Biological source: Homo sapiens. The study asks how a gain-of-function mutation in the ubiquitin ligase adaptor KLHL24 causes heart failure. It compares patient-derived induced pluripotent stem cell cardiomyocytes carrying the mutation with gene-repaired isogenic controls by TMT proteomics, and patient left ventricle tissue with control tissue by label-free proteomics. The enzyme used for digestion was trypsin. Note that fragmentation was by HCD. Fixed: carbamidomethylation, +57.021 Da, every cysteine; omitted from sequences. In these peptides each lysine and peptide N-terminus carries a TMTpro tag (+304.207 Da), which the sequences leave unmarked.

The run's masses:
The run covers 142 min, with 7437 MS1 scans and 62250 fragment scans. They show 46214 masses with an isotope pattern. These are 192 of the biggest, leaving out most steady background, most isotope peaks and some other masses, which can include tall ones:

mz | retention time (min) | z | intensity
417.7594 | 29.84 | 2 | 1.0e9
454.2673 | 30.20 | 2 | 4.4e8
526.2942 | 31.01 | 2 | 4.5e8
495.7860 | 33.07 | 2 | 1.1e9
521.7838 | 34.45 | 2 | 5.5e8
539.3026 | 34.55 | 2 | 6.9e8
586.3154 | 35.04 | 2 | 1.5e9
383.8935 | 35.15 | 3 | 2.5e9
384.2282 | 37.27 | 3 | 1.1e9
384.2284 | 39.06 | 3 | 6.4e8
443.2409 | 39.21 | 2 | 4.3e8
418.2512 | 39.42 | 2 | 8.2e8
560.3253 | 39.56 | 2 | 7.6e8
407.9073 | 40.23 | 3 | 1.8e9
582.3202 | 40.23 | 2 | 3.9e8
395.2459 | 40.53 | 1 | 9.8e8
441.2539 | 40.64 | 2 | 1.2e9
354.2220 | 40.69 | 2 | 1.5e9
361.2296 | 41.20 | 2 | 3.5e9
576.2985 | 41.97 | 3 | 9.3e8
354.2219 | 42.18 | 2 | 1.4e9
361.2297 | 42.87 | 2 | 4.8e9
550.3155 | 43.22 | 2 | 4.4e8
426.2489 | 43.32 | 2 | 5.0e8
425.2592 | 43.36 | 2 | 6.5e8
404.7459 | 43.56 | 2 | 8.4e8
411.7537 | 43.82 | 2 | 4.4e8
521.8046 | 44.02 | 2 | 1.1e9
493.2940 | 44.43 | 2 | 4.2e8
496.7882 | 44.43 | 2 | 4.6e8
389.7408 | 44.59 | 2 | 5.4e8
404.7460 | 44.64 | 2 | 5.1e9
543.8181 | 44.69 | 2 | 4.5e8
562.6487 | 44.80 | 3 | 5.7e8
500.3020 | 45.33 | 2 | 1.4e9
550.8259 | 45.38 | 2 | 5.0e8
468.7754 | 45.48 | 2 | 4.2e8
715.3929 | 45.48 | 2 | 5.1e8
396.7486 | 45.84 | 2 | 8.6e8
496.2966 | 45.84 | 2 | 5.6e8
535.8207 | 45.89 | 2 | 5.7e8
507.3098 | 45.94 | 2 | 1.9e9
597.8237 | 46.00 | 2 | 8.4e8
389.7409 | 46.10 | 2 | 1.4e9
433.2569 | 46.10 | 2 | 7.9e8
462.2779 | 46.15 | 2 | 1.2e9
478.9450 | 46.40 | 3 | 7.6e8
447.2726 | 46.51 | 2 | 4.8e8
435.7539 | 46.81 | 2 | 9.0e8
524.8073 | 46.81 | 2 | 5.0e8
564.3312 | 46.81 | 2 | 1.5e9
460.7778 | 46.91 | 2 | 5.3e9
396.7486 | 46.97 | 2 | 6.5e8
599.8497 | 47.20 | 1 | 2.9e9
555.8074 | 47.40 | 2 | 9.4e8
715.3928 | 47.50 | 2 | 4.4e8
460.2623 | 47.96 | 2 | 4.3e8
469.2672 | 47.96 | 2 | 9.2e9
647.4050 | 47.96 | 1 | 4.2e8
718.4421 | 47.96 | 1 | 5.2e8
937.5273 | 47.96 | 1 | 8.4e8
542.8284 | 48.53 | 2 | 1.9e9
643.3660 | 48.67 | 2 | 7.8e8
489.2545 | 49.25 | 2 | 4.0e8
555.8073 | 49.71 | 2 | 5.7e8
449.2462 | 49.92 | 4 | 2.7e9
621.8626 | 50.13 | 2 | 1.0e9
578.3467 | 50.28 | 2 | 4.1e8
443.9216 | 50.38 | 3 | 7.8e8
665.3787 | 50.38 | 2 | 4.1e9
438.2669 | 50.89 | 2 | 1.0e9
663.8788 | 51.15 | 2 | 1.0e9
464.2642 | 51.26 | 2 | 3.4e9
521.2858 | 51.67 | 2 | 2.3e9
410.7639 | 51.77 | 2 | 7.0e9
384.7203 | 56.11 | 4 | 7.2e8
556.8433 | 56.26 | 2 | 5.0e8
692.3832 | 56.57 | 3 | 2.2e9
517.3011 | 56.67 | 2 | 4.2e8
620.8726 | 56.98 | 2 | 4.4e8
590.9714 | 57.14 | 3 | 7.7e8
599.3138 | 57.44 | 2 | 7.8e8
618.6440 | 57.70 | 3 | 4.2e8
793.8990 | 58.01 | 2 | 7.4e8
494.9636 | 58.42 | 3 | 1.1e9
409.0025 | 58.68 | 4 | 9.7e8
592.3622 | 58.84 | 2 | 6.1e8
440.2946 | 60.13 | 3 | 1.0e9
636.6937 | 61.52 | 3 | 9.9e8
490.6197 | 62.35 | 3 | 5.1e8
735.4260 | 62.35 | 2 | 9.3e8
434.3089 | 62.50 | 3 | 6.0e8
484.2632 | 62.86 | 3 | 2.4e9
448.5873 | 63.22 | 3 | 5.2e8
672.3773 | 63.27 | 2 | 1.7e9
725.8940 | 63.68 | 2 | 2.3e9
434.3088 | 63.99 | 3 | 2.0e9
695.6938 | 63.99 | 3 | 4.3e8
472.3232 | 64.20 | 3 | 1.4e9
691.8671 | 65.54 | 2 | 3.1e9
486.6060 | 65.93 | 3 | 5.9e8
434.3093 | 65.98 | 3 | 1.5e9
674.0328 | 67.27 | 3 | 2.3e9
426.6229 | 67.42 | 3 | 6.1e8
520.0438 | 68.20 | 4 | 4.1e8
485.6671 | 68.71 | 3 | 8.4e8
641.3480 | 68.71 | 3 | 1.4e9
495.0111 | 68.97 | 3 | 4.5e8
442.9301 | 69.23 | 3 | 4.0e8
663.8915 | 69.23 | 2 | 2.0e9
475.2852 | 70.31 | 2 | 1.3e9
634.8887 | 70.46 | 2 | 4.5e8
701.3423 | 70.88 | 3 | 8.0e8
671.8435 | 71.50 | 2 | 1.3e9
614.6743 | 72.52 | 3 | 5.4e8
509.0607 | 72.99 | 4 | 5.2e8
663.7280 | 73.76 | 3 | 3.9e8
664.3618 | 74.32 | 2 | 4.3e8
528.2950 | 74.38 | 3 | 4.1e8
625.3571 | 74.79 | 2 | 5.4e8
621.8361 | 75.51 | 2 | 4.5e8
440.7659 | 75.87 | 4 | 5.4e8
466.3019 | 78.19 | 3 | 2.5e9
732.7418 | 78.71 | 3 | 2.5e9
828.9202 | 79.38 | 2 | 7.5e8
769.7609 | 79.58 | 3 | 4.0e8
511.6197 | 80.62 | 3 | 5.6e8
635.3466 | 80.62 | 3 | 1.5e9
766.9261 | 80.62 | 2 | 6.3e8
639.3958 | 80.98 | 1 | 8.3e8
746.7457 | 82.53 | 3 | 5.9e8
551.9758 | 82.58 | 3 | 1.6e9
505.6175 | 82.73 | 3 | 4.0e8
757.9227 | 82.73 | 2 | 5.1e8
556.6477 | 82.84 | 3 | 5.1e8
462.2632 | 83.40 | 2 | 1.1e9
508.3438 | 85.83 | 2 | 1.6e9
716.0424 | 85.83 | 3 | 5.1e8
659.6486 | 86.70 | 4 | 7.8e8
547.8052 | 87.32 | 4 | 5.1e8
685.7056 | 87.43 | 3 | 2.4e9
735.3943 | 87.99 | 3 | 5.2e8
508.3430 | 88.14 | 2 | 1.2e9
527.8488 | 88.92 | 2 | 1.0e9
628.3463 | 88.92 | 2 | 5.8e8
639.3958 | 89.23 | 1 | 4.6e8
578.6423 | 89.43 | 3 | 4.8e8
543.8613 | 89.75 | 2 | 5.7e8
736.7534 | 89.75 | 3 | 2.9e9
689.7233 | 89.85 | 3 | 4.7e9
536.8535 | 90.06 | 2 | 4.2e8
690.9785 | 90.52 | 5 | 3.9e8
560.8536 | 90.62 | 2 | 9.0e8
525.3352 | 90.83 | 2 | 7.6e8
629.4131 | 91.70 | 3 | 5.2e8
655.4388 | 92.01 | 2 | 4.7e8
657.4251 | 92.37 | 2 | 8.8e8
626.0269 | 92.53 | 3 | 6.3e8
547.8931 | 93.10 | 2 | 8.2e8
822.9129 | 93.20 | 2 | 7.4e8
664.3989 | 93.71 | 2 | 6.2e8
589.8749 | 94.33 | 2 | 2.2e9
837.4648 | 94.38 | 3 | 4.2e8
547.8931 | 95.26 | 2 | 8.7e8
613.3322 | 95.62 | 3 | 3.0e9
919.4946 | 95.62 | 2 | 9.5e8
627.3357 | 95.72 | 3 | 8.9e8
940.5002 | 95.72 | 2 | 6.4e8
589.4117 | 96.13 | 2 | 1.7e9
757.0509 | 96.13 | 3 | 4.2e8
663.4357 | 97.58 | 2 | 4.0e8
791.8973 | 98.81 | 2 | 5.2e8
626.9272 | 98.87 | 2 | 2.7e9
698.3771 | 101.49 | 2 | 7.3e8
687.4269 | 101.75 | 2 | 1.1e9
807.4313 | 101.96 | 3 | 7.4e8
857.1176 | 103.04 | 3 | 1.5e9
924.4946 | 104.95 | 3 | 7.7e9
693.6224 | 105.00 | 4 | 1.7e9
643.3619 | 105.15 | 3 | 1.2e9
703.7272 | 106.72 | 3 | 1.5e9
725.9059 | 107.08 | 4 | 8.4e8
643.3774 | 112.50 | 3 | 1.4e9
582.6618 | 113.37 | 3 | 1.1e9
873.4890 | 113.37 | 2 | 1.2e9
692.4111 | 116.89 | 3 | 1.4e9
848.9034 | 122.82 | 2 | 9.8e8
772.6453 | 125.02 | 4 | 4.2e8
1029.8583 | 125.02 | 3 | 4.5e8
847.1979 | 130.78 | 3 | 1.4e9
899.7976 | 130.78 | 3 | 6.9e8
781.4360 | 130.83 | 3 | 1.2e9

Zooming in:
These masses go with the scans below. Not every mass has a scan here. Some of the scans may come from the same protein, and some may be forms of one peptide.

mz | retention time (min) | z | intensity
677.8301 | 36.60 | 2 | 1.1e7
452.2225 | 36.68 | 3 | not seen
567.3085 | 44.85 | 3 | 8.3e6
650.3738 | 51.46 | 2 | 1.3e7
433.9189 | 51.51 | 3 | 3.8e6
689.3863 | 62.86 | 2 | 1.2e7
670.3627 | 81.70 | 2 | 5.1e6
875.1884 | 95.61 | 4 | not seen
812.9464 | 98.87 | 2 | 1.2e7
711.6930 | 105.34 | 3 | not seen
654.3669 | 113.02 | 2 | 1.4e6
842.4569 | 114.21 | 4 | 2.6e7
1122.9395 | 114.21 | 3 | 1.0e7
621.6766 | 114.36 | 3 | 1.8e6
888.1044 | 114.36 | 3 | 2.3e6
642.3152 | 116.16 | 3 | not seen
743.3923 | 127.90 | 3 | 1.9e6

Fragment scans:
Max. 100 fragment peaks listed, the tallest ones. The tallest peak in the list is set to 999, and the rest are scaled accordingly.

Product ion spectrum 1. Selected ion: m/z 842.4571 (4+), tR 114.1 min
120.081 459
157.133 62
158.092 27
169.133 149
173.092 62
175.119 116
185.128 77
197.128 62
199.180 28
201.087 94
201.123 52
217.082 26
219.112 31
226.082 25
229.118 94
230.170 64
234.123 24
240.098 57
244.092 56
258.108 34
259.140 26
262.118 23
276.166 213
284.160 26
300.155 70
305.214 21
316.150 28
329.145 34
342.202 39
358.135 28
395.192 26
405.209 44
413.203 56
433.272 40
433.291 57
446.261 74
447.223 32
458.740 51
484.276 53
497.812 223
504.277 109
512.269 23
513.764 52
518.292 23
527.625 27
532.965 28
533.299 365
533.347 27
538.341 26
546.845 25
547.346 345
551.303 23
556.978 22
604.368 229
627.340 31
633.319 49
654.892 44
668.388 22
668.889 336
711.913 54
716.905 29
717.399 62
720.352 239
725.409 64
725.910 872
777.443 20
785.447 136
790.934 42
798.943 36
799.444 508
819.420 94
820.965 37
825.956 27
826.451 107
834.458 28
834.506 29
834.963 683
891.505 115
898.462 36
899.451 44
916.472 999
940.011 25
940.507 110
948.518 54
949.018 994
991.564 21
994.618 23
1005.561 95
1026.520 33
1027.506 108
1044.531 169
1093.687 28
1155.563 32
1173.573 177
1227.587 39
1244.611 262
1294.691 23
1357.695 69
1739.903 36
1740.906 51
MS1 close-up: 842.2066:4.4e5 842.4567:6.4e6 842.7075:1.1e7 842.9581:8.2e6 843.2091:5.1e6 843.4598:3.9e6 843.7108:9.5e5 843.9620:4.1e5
Best match: QKEVNENFAIDLIAEQPVSEVETR
Estimated confidence: firm
Fragment ions: immonium F at 120.081, internal AI-CO at 157.133, y1-NH3 at 158.092, internal PV-CO at 169.133, internal AE-CO at 173.092, y1 at 175.119, internal AI at 185.128, internal PV at 197.128, internal AE at 201.087, internal EV-CO at 201.123, internal SE at 217.082, internal FA at 219.112, internal NE-H2O at 226.082, internal EV at 229.118, internal NF-CO at 234.123, internal EQ-H2O at 240.098, internal NE at 244.092, internal EQ at 258.108, y2-NH3 at 259.140, internal NF at 262.118, y2 at 276.166, internal PVS at 284.160, internal AID at 300.155, intact tag at 305.214, internal VSE at 316.150, internal AEQ at 329.145, internal IDL at 342.202, internal NEN at 358.135, y3 at 405.209, internal PVSE at 413.203, b1 at 433.272, b2²⁺ at 433.291, internal FAID at 447.223, y8²⁺ at 458.740, b3²⁺ at 497.812, y4 at 504.277, internal PVSEV at 512.269, y9-H2O²⁺ at 513.764, b4-H2O²⁺ at 538.341, b4²⁺ at 547.346, b5²⁺ at 604.368, y5 at 633.319, b6²⁺ at 668.889, b7-H2O²⁺ at 716.905, b7-NH3²⁺ at 717.399, y6 at 720.352, b7²⁺ at 725.910, b8-NH3²⁺ at 790.934, b8²⁺ at 799.444, y7 at 819.420, b9-H2O²⁺ at 825.956, b9-NH3²⁺ at 826.451, b9²⁺ at 834.963, b10²⁺ at 891.505, y8-H2O at 898.462, y8-NH3 at 899.451, y8 at 916.472, b11-H2O²⁺ at 940.011, b11-NH3²⁺ at 940.507, b11²⁺ at 949.018, b3 at 994.618, b12²⁺ at 1005.561, y9-H2O at 1026.520, y9-NH3 at 1027.506, y9 at 1044.531, b4 at 1093.687, y10-H2O at 1155.563, y10 at 1173.573, y11-NH3 at 1227.587, y11 at 1244.611, y12 at 1357.695

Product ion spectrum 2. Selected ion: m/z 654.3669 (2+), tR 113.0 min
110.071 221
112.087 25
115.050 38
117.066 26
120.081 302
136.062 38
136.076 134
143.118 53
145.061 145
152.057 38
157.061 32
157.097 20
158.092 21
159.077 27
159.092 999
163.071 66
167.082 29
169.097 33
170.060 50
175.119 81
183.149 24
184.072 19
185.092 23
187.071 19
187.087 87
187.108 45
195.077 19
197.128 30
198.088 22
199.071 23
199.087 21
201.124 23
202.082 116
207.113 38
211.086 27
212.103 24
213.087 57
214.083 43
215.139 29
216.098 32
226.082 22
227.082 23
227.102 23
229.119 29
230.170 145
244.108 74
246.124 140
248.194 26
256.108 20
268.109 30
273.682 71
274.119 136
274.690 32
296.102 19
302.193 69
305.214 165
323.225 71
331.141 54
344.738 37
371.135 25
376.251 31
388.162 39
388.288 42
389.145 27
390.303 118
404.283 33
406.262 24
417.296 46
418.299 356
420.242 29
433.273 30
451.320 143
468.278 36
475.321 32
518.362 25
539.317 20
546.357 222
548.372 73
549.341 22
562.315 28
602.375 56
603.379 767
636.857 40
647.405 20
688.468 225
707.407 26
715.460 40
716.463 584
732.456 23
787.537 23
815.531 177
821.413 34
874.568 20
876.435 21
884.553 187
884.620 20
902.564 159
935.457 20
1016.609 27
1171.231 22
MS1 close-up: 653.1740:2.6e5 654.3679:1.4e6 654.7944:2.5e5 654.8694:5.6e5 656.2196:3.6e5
Best match: unknown

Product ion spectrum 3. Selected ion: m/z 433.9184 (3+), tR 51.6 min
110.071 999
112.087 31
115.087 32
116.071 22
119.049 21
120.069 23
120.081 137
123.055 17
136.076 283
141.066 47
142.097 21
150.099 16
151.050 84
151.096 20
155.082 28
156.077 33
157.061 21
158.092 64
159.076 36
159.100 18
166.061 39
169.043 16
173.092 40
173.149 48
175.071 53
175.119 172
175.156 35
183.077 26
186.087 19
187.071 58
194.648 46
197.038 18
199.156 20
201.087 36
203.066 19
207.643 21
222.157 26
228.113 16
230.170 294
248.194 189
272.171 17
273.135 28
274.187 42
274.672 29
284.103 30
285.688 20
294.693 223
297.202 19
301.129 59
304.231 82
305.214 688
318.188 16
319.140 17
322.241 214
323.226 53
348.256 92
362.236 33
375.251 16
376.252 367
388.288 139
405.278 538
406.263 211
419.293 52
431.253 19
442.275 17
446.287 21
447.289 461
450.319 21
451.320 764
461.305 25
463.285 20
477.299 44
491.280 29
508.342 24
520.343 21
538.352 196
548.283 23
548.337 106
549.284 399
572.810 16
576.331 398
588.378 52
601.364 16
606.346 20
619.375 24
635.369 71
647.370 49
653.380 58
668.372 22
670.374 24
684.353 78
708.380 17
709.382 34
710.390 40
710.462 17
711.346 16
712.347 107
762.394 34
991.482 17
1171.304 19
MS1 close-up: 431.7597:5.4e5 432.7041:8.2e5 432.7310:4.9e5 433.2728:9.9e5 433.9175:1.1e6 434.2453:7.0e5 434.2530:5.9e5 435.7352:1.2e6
Best match: AAEADSK
Estimated confidence: firm
Fragment ions: intact tag at 305.214, y3-H2O²⁺ at 318.188, a1 at 348.256, b1 at 376.252, a2 at 419.293, b2 at 447.289, y1 at 451.320, y2-H2O at 520.343, y2 at 538.352, a3 at 548.337, b3 at 576.331, a4 at 619.375, y3-H2O at 635.369, b4 at 647.370, y3 at 653.380, b5 at 762.394

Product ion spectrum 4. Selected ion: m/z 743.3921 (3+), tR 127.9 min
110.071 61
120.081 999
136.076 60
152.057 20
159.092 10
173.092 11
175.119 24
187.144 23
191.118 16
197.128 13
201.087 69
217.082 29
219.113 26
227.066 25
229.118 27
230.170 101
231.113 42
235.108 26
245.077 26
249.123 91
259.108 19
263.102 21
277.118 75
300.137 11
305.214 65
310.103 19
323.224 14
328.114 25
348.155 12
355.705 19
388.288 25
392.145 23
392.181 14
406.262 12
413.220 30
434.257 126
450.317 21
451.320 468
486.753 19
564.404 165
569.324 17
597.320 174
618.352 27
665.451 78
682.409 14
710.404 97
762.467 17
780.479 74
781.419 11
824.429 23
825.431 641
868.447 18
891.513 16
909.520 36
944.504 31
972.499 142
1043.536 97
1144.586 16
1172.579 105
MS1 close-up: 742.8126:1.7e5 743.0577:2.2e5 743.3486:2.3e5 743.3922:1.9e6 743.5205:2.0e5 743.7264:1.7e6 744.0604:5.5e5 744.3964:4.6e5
Best match: EYLDFAEFEDTLK
Estimated confidence: firm
Fragment ions: immonium F at 120.081, immonium Y at 136.076, internal AE-CO at 173.092, internal FA-CO at 191.118, internal AE at 201.087, internal DT at 217.082, internal FA at 219.113, internal ED-H2O at 227.066, internal LD at 229.118, internal DF-CO at 235.108, internal ED at 245.077, internal EF-CO at 249.123, internal EF-H2O at 259.108, internal DF at 263.102, internal EF at 277.118, intact tag at 305.214, internal FAE at 348.155, internal FED at 392.145, internal YLD at 392.181, a1 at 406.262, b1 at 434.257, y1 at 451.320, y2 at 564.404, a2 at 569.324, b2 at 597.320, y3 at 665.451, a3 at 682.409, b3 at 710.404, y4-H2O at 762.467, y4 at 780.479, b4 at 825.431, y5-H2O at 891.513, y5 at 909.520, a5 at 944.504, b5 at 972.499, b6 at 1043.536, a7 at 1144.586, b7 at 1172.579

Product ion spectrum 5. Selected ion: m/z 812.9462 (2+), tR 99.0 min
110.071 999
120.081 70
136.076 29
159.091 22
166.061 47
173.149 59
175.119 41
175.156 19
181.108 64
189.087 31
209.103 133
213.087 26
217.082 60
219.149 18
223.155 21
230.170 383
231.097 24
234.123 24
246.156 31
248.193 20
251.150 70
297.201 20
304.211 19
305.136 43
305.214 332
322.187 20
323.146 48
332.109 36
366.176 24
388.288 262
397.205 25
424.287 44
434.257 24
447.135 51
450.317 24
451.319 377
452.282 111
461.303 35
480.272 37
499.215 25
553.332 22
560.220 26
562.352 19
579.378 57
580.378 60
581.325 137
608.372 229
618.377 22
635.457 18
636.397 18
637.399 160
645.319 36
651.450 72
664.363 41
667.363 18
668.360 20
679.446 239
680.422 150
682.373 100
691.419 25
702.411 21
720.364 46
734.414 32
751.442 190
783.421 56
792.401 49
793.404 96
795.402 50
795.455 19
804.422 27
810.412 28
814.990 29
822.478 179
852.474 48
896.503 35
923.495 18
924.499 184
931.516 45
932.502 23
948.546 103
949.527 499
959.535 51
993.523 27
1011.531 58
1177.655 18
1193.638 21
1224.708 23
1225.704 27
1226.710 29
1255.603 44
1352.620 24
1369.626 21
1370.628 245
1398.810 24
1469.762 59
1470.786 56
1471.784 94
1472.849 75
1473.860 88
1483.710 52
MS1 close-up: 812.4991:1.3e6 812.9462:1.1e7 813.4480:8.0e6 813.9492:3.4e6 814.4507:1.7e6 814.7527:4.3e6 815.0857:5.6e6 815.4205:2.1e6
Best match: unassigned

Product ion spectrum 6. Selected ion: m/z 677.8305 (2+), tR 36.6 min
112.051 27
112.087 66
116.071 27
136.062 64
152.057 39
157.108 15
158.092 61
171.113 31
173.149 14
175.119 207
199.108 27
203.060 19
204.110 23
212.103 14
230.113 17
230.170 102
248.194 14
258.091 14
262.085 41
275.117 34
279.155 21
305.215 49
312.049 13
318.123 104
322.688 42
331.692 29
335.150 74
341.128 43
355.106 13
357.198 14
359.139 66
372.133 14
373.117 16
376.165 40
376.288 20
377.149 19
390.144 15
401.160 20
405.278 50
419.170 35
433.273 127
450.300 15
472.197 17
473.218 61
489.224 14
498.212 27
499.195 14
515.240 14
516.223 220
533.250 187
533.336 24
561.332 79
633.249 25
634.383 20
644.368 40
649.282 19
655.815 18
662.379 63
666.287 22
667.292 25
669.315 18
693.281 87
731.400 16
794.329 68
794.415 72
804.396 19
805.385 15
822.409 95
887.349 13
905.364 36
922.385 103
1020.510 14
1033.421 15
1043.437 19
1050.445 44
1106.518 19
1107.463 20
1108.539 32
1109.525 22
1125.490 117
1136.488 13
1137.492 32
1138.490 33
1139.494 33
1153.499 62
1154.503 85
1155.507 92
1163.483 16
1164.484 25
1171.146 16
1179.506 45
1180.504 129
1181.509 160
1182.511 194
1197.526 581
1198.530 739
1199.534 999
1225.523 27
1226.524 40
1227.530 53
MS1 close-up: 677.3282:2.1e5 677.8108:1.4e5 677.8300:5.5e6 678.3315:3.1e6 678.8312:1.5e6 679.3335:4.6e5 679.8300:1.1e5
Best match: QQTCPTCR
Estimated confidence: firm
Fragment ions: immonium R-NH3 at 112.087, y1-H2O at 157.108, y1-NH3 at 158.092, y1 at 175.119, intact tag at 305.215, y2-NH3 at 318.123, y2 at 335.150, internal TCP-H2O at 341.128, internal TCP at 359.139, internal QTC-H2O at 372.133, internal QTC at 390.144, a1 at 405.278, y3-NH3 at 419.170, b1 at 433.273, y4-H2O at 515.240, y4-NH3 at 516.223, y4 at 533.250, a2 at 533.336, b2 at 561.332, a3 at 634.383, b3-H2O at 644.368, b3 at 662.379, precursor-NH3²⁺ at 669.315, y5 at 693.281, y6 at 794.329, a4 at 794.415, b4-H2O at 804.396, b4-NH3 at 805.385, b4 at 822.409, y7-NH3 at 905.364, y7 at 922.385, b6 at 1020.510

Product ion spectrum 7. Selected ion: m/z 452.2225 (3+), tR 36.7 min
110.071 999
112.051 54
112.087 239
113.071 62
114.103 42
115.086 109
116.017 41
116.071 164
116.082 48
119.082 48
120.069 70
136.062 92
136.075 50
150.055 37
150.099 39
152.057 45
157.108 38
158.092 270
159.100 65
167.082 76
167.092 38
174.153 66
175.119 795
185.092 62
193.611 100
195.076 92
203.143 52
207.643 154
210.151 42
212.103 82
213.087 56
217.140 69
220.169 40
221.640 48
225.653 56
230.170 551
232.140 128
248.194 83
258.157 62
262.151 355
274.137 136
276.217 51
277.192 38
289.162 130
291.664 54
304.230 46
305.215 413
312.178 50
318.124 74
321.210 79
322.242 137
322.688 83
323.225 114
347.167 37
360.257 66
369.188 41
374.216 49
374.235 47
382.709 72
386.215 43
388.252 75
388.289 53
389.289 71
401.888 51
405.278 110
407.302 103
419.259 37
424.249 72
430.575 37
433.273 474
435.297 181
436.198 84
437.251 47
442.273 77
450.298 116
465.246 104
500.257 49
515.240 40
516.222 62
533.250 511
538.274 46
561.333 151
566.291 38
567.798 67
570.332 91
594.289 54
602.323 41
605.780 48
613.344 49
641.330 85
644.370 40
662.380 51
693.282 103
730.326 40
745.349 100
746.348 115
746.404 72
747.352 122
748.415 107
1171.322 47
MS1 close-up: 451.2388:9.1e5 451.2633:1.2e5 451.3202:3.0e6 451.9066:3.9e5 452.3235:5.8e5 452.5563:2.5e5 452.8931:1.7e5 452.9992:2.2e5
The same neutral mass as scan 6, in a different charge state and at about the same time. The peaks in common include that scan's b1, b2, b3, y1, y4 and y5.
Best match: QQTCPTCR
Estimated confidence: firm
Fragment ions: immonium R-NH3 at 112.087, y1-H2O at 157.108, y1-NH3 at 158.092, y1 at 175.119, intact tag at 305.215, y2-NH3 at 318.124, a1 at 405.278, b1 at 433.273, y3 at 436.198, y4-H2O at 515.240, y4-NH3 at 516.222, y4 at 533.250, b2 at 561.333, b3-H2O at 644.370, b3 at 662.380, y5 at 693.282

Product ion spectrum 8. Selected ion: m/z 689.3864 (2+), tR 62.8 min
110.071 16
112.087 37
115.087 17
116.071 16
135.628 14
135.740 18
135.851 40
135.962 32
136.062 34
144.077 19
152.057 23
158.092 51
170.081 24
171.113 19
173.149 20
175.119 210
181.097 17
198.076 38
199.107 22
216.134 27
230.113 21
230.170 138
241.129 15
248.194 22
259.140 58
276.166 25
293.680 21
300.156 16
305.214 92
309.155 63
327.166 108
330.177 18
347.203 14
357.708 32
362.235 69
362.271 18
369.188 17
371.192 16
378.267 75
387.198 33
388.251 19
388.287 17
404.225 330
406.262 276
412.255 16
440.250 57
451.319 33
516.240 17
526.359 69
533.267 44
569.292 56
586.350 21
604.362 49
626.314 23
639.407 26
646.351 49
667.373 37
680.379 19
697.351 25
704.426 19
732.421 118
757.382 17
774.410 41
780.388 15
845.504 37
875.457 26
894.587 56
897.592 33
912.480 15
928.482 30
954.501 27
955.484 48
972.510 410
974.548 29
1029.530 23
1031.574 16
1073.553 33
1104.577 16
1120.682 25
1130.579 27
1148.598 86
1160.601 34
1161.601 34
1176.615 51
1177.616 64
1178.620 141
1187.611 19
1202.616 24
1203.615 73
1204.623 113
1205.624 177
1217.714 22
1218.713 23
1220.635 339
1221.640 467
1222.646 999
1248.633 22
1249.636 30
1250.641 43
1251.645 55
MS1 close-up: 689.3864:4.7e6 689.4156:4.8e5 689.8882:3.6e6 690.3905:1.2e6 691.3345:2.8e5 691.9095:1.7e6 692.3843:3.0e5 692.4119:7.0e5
Best match: TPTQLEGATR
Estimated confidence: firm
Fragment ions: immonium R-NH3 at 112.087, y1-NH3 at 158.092, y1 at 175.119, internal GAT at 230.113, y2-NH3 at 259.140, y2 at 276.166, internal LEG at 300.156, intact tag at 305.214, internal PTQ-H2O at 309.155, internal PTQ at 327.166, y3-NH3 at 330.177, y3 at 347.203, internal QLE at 371.192, a1 at 378.267, y4-NH3 at 387.198, y4 at 404.225, b1 at 406.262, internal PTQL at 440.250, y5-NH3 at 516.240, y5 at 533.267, internal PTQLE at 569.292, b3-H2O at 586.350, b3 at 604.362, internal PTQLEG at 626.314, y6 at 646.351, precursor-H2O²⁺ at 680.379, a4 at 704.426, b4 at 732.421, y7-NH3 at 757.382, y7 at 774.410, b5 at 845.504, y8 at 875.457, y9-H2O at 954.501, y9-NH3 at 955.484, y9 at 972.510, b6 at 974.548, b7 at 1031.574

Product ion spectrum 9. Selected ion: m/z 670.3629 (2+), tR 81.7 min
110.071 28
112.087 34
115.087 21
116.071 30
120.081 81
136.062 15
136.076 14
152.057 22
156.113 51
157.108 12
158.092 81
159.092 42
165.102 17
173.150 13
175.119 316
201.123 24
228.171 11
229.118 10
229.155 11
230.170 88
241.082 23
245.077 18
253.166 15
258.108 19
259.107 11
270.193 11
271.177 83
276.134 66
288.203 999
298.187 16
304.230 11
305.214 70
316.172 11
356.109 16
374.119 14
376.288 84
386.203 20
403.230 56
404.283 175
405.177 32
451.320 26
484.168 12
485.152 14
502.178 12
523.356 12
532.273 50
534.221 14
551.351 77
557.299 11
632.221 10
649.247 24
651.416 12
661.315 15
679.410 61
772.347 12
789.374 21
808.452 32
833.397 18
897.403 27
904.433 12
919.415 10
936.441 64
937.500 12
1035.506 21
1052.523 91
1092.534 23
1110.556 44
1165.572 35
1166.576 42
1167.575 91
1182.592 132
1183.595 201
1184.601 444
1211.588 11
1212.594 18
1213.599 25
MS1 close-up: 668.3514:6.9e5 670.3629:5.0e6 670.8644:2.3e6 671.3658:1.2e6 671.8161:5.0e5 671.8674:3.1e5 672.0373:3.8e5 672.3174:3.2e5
Best match: VFQEEDLR
Estimated confidence: firm
Fragment ions: immonium R-NH3 at 112.087, immonium F at 120.081, y1-H2O at 157.108, y1-NH3 at 158.092, y1 at 175.119, internal DL-CO at 201.123, internal DL at 229.118, internal ED at 245.077, internal QE at 258.108, y2-H2O at 270.193, y2-NH3 at 271.177, internal FQ at 276.134, y2 at 288.203, intact tag at 305.214, internal EED-H2O at 356.109, internal EED at 374.119, a1 at 376.288, y3-NH3 at 386.203, y3 at 403.230, b1 at 404.283, internal FQE at 405.177, internal QEED at 502.178, a2 at 523.356, y4 at 532.273, internal FQEE at 534.221, b2 at 551.351, a3 at 651.416, y5 at 661.315, b3 at 679.410, y6-NH3 at 772.347, y6 at 789.374, b4 at 808.452, y7-NH3 at 919.415, y7 at 936.441, b5 at 937.500, b6 at 1052.523

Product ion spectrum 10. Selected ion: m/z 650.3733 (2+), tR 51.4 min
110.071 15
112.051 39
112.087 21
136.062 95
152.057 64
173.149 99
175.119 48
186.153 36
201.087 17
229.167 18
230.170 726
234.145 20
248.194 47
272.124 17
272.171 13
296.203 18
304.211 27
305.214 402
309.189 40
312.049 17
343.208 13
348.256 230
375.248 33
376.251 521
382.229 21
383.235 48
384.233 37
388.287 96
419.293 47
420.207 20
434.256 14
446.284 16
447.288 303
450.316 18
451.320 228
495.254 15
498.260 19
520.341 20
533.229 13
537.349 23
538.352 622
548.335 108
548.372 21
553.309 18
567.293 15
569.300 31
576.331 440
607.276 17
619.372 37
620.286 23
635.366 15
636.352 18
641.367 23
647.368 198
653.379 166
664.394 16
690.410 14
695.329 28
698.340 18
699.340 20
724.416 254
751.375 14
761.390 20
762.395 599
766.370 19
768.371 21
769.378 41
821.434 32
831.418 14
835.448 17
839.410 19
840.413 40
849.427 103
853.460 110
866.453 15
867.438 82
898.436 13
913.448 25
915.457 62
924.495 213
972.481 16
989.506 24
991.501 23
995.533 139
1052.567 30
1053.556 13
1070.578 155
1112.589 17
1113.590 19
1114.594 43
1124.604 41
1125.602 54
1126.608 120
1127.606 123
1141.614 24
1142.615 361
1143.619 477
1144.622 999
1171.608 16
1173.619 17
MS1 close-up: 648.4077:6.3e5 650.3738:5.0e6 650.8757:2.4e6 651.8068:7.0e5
Same neutral mass as scan 3, in a different charge state and at about the same time. Shared peaks include scan 3's b1, b2, b3, b4, b5, y1, y2 and y3.
Best match: AAEADSK
Estimated confidence: firm
Fragment ions: internal AE at 201.087, internal AEA at 272.124, intact tag at 305.214, a1 at 348.256, b1 at 376.251, a2 at 419.293, b2 at 447.288, y1 at 451.320, y2-H2O at 520.341, y2 at 538.352, a3 at 548.335, b3 at 576.331, a4 at 619.372, y3-H2O at 635.366, y3-NH3 at 636.352, precursor-H2O²⁺ at 641.367, b4 at 647.368, y3 at 653.379, y4 at 724.416, b5 at 762.395, a6 at 821.434, b6-H2O at 831.418, y5-H2O at 835.448, b6 at 849.427, y5 at 853.460, y6 at 924.495

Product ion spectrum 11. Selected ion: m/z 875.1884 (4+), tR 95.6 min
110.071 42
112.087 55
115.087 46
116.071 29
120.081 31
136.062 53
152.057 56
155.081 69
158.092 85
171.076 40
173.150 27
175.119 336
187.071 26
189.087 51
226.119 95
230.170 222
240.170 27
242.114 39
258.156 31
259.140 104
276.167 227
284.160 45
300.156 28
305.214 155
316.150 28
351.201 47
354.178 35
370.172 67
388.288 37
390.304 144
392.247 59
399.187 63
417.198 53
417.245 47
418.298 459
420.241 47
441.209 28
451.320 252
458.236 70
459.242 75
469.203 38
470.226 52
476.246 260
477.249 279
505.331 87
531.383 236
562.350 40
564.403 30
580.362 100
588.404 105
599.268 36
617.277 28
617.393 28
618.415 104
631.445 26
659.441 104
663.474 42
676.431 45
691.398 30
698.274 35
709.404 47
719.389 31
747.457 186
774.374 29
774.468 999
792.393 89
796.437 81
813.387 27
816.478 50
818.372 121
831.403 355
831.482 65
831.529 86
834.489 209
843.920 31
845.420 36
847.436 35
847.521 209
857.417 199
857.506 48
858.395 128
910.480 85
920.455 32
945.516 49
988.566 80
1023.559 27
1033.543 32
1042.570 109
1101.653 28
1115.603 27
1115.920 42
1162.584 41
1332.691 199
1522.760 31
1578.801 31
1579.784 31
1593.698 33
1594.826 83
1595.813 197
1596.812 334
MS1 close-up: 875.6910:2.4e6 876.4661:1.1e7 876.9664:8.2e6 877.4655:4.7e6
Best match: SLLESPGLTSGSDTPQQDNDQLNSEEK
Estimated confidence: firm
Fragment ions: intact tag at 305.214, b1 at 392.247, y1 at 451.320, b2 at 505.331, y2-H2O at 562.350, y2 at 580.362, b3 at 618.415, y3-H2O at 691.398, y3 at 709.404, b4 at 747.457, y4 at 796.437, b5-H2O at 816.478, b5 at 834.489, y5 at 910.480, b7 at 988.566, y6 at 1023.559, b8 at 1101.653

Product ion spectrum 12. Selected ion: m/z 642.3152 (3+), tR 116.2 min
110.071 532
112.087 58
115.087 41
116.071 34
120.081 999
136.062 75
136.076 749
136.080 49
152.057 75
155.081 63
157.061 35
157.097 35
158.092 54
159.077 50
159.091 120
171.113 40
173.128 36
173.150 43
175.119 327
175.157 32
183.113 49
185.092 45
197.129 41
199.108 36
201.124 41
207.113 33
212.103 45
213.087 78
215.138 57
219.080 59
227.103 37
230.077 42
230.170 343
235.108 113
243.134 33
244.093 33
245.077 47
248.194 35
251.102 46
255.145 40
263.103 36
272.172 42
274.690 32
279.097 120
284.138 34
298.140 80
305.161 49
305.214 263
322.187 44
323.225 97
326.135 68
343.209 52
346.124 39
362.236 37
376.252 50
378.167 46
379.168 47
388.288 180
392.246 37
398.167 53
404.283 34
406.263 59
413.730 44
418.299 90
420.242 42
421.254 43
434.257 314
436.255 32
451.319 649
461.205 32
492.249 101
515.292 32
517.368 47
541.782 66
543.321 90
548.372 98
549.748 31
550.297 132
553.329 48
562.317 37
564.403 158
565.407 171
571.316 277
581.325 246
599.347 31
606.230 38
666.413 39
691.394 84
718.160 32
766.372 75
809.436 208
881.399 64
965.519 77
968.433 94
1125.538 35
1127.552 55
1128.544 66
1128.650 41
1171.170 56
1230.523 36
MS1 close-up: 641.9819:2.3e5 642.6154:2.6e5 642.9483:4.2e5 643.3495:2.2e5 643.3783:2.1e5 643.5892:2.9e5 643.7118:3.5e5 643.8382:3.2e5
Best match: EFIDFSDTDEVFR at M+1
Estimated confidence: firm
Fragment ions: immonium R-NH3 at 112.087, immonium F at 120.081, y1-NH3 at 158.092, y1 at 175.119, y2-NH3 at 305.161, intact tag at 305.214, y2 at 322.187, internal TDE at 346.124, a1 at 406.263, y3 at 421.254, b1 at 434.257, y4 at 550.297, a2 at 553.329, b2 at 581.325, a3 at 666.413, y6 at 766.372, b4 at 809.436, y7 at 881.399, y8 at 968.433, y10 at 1230.523

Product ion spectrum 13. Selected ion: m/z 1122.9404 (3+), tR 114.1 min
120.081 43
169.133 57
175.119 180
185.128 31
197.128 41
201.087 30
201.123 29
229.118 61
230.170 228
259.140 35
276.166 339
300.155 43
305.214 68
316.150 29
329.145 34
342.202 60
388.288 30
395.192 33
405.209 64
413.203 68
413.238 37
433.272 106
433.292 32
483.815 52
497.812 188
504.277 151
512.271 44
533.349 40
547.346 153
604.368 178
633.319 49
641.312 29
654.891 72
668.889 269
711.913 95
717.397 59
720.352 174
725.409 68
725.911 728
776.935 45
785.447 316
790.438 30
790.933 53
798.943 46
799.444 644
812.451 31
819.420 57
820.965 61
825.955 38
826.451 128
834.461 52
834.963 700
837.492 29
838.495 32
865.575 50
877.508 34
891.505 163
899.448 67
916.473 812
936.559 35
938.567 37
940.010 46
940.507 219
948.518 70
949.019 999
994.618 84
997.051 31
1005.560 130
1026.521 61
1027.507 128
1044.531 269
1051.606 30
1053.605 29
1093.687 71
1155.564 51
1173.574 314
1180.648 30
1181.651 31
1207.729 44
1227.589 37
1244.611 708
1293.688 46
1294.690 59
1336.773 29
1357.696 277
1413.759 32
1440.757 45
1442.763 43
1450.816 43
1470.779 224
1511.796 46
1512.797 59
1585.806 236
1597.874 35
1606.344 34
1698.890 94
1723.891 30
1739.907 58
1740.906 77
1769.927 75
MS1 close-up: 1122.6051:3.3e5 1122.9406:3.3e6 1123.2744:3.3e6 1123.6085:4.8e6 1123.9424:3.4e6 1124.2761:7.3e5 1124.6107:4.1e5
The same neutral mass as scan 1, at another charge and at about the same time. The peaks in common include scan 1's y5, y6, y7, y8, y9, y10, y11 and y12.
Best match: QKEVNENFAIDLIAEQPVSEVETR
Estimated confidence: firm
Fragment ions: immonium F at 120.081, internal PV-CO at 169.133, y1 at 175.119, internal AI at 185.128, internal PV at 197.128, internal AE at 201.087, internal EV-CO at 201.123, internal EV at 229.118, y2-NH3 at 259.140, y2 at 276.166, internal AID at 300.155, intact tag at 305.214, internal VSE at 316.150, internal AEQ at 329.145, internal IDL at 342.202, y3 at 405.209, internal PVSE at 413.203, internal AIDL at 413.238, b1 at 433.272, b2²⁺ at 433.292, b3²⁺ at 497.812, y4 at 504.277, internal PVSEV at 512.271, b4²⁺ at 547.346, b5²⁺ at 604.368, y5 at 633.319, internal PVSEVE at 641.312, b6²⁺ at 668.889, b7-NH3²⁺ at 717.397, y6 at 720.352, b7²⁺ at 725.911, b8-H2O²⁺ at 790.438, b8-NH3²⁺ at 790.933, b8²⁺ at 799.444, y7 at 819.420, b9-H2O²⁺ at 825.955, b9-NH3²⁺ at 826.451, b9²⁺ at 834.963, b2 at 865.575, b10²⁺ at 891.505, y8-NH3 at 899.448, y8 at 916.473, b11-H2O²⁺ at 940.010, b11-NH3²⁺ at 940.507, b11²⁺ at 949.019, b3 at 994.618, b12-NH3²⁺ at 997.051, b12²⁺ at 1005.560, y9-H2O at 1026.521, y9-NH3 at 1027.507, y9 at 1044.531, b4 at 1093.687, y10-H2O at 1155.564, y10 at 1173.574, b5 at 1207.729, y11-NH3 at 1227.589, y11 at 1244.611, b6 at 1336.773, y12 at 1357.696, b7 at 1450.816, y13 at 1470.779, y14 at 1585.806, b8 at 1597.874, y15 at 1698.890, y16 at 1769.927

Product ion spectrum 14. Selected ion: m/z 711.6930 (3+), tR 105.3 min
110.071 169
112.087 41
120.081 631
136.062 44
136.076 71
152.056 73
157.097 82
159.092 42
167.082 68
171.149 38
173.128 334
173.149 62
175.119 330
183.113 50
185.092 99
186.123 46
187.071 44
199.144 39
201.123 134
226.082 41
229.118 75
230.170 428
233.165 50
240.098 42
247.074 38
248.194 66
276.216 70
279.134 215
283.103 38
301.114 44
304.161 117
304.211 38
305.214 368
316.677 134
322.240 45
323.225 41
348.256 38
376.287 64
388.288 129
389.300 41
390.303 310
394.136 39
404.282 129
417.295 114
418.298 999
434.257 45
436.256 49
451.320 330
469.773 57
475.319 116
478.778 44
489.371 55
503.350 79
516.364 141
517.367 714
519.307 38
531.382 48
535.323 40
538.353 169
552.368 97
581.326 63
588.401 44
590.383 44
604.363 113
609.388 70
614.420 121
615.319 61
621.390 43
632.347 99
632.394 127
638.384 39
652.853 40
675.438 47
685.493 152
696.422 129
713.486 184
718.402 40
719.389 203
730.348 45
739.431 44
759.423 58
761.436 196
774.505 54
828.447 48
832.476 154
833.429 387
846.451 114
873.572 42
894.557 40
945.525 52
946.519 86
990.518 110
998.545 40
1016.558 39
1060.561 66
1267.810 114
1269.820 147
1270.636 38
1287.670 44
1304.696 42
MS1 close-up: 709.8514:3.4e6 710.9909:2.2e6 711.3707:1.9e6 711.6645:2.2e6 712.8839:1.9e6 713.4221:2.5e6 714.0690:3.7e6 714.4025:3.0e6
Best match: unknown

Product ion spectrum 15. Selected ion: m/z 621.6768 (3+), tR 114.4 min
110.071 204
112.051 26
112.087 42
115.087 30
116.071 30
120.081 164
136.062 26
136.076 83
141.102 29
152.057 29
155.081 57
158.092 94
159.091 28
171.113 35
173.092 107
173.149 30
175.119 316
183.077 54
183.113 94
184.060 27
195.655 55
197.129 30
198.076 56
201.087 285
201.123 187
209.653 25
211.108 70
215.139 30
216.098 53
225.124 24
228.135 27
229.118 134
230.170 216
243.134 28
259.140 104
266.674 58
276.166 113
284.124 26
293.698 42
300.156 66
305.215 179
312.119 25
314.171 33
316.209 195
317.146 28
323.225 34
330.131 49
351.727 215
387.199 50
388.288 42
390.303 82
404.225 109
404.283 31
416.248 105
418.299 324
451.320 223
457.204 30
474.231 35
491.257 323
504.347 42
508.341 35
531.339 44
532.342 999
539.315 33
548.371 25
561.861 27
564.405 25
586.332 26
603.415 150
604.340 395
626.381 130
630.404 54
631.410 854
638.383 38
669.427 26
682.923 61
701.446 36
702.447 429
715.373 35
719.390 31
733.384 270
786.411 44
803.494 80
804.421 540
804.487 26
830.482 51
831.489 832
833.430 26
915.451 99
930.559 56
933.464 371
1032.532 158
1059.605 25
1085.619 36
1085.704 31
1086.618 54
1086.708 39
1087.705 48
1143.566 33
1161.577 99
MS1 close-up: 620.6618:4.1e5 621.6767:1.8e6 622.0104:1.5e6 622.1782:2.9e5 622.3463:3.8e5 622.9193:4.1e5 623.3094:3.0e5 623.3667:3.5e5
Best match: INVAEVEAELSQTR
Estimated confidence: firm
Fragment ions: immonium R-NH3 at 112.087, y1-NH3 at 158.092, internal VA at 171.113, internal AE-CO at 173.092, y1 at 175.119, internal AE-H2O at 183.077, internal LS-H2O at 183.113, internal AE at 201.087, internal LS at 201.123, internal EV-H2O at 211.108, internal EL-CO at 215.139, internal SQ at 216.098, internal EL-H2O at 225.124, internal EV at 229.118, internal EL at 243.134, y2-NH3 at 259.140, y2 at 276.166, internal VAE at 300.156, intact tag at 305.215, internal EAE-H2O at 312.119, internal AEL at 314.171, internal SQT at 317.146, internal EAE at 330.131, y3-NH3 at 387.199, a1 at 390.303, y3 at 404.225, b1 at 418.299, y4-NH3 at 474.231, y4 at 491.257, a2 at 504.347, b2 at 532.342, y5-H2O at 586.332, a3 at 603.415, y5 at 604.340, b3 at 631.410, b4 at 702.447, y6-H2O at 715.373, y6 at 733.384, y7-H2O at 786.411, a5 at 803.494, y7 at 804.421, b5 at 831.489, y8-H2O at 915.451, b6 at 930.559, y8 at 933.464, y9 at 1032.532, b7 at 1059.605, y10-H2O at 1143.566, y10 at 1161.577

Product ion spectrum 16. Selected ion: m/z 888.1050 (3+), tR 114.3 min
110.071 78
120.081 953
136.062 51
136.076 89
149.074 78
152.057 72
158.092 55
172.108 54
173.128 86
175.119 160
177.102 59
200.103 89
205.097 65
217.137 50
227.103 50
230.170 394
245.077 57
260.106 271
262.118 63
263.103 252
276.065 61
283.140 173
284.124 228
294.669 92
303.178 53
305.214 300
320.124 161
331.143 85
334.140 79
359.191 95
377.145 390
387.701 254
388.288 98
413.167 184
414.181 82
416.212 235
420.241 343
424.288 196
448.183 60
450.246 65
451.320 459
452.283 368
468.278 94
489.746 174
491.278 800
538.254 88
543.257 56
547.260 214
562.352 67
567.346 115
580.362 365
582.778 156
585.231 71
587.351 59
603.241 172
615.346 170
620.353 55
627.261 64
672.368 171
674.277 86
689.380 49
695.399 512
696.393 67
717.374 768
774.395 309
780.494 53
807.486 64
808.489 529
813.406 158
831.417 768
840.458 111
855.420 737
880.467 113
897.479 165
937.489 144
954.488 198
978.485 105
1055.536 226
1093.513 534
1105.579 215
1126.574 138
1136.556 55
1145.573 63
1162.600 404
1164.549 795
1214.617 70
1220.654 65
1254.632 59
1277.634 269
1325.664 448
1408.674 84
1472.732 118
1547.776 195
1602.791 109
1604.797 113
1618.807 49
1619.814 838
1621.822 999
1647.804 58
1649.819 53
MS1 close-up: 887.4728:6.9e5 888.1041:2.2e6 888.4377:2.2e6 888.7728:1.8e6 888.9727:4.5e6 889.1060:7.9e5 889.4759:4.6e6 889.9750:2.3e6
Best match: DAPEGGFDAIMQATVCDEK
Estimated confidence: firm
Fragment ions: immonium F at 120.081, internal QA-CO at 172.108, internal GF-CO at 177.102, internal QA at 200.103, internal GF at 205.097, internal PE at 227.103, internal DE at 245.077, internal MQ at 260.106, internal GGF at 262.118, internal FD at 263.103, internal CD at 276.065, internal PEG at 284.124, intact tag at 305.214, internal GFD at 320.124, internal MQA at 331.143, internal FDA at 334.140, internal GGFD at 377.145, b1 at 420.241, y1 at 451.320, b2 at 491.278, y2-H2O at 562.352, y2 at 580.362, internal PEGGFD at 603.241, a4 at 689.380, b4 at 717.374, b5 at 774.395, b6-H2O at 813.406, b6 at 831.417, y4 at 855.420, y5 at 954.488, b7 at 978.485, y6 at 1055.536, b8 at 1093.513, y7 at 1126.574, a9 at 1136.556, b9 at 1164.549, y8 at 1254.632, b10 at 1277.634, b11 at 1408.674
Apparently also in the isolation window: FYGPAGPYGIFAGR (2+, m/z 888.97): y1 at 175.119, y3 at 303.178, y4 at 450.246, b2 at 615.346, y6 at 620.353, b3 at 672.368, b5 at 840.458, y8 at 880.467, b6 at 897.479, y9 at 937.489, y11 at 1105.579, y12 at 1162.600, b9 at 1214.617, y13 at 1325.664

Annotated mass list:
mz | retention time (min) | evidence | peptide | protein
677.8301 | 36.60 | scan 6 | QQTCPTCR | SYVN1
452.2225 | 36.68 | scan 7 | QQTCPTCR | SYVN1
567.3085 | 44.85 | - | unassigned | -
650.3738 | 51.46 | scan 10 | AAEADSK | MTA2
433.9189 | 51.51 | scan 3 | AAEADSK | MTA2
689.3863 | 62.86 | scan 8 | TPTQLEGATR | MTA2
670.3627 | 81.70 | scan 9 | VFQEEDLR | XPO4
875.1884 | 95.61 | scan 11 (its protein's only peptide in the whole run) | SLLESPGLTSGSDTPQQDNDQLNSEEK | PRRX1 (rests on one peptide)
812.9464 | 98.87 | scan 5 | unassigned | -
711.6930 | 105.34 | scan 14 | unassigned | -
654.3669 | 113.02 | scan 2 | unassigned | -
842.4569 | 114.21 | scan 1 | QKEVNENFAIDLIAEQPVSEVETR | NDUFS6
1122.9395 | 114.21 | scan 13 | QKEVNENFAIDLIAEQPVSEVETR | NDUFS6
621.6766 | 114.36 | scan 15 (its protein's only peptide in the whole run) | INVAEVEAELSQTR | ZBTB37 (rests on one peptide)
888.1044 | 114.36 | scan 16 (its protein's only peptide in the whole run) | DAPEGGFDAIMQATVCDEK | ITGB3 (rests on one peptide)
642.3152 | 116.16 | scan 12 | EFIDFSDTDEVFR at M+1 | XPO4
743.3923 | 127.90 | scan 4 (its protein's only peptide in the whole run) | EYLDFAEFEDTLK | ARMC9 (rests on one peptide)

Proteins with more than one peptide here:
- Scans 3, 8 and 10: 2 peptides of Metastasis-associated protein MTA2 (MTA2, O94776). These scans cover residues 324-330 and 406-415 of its 668 residues.
- Scans 9 and 12: 2 peptides of Exportin-4 (XPO4, Q9C0E2). These scans cover residues 189-196 and 925-937 of its 1151 residues.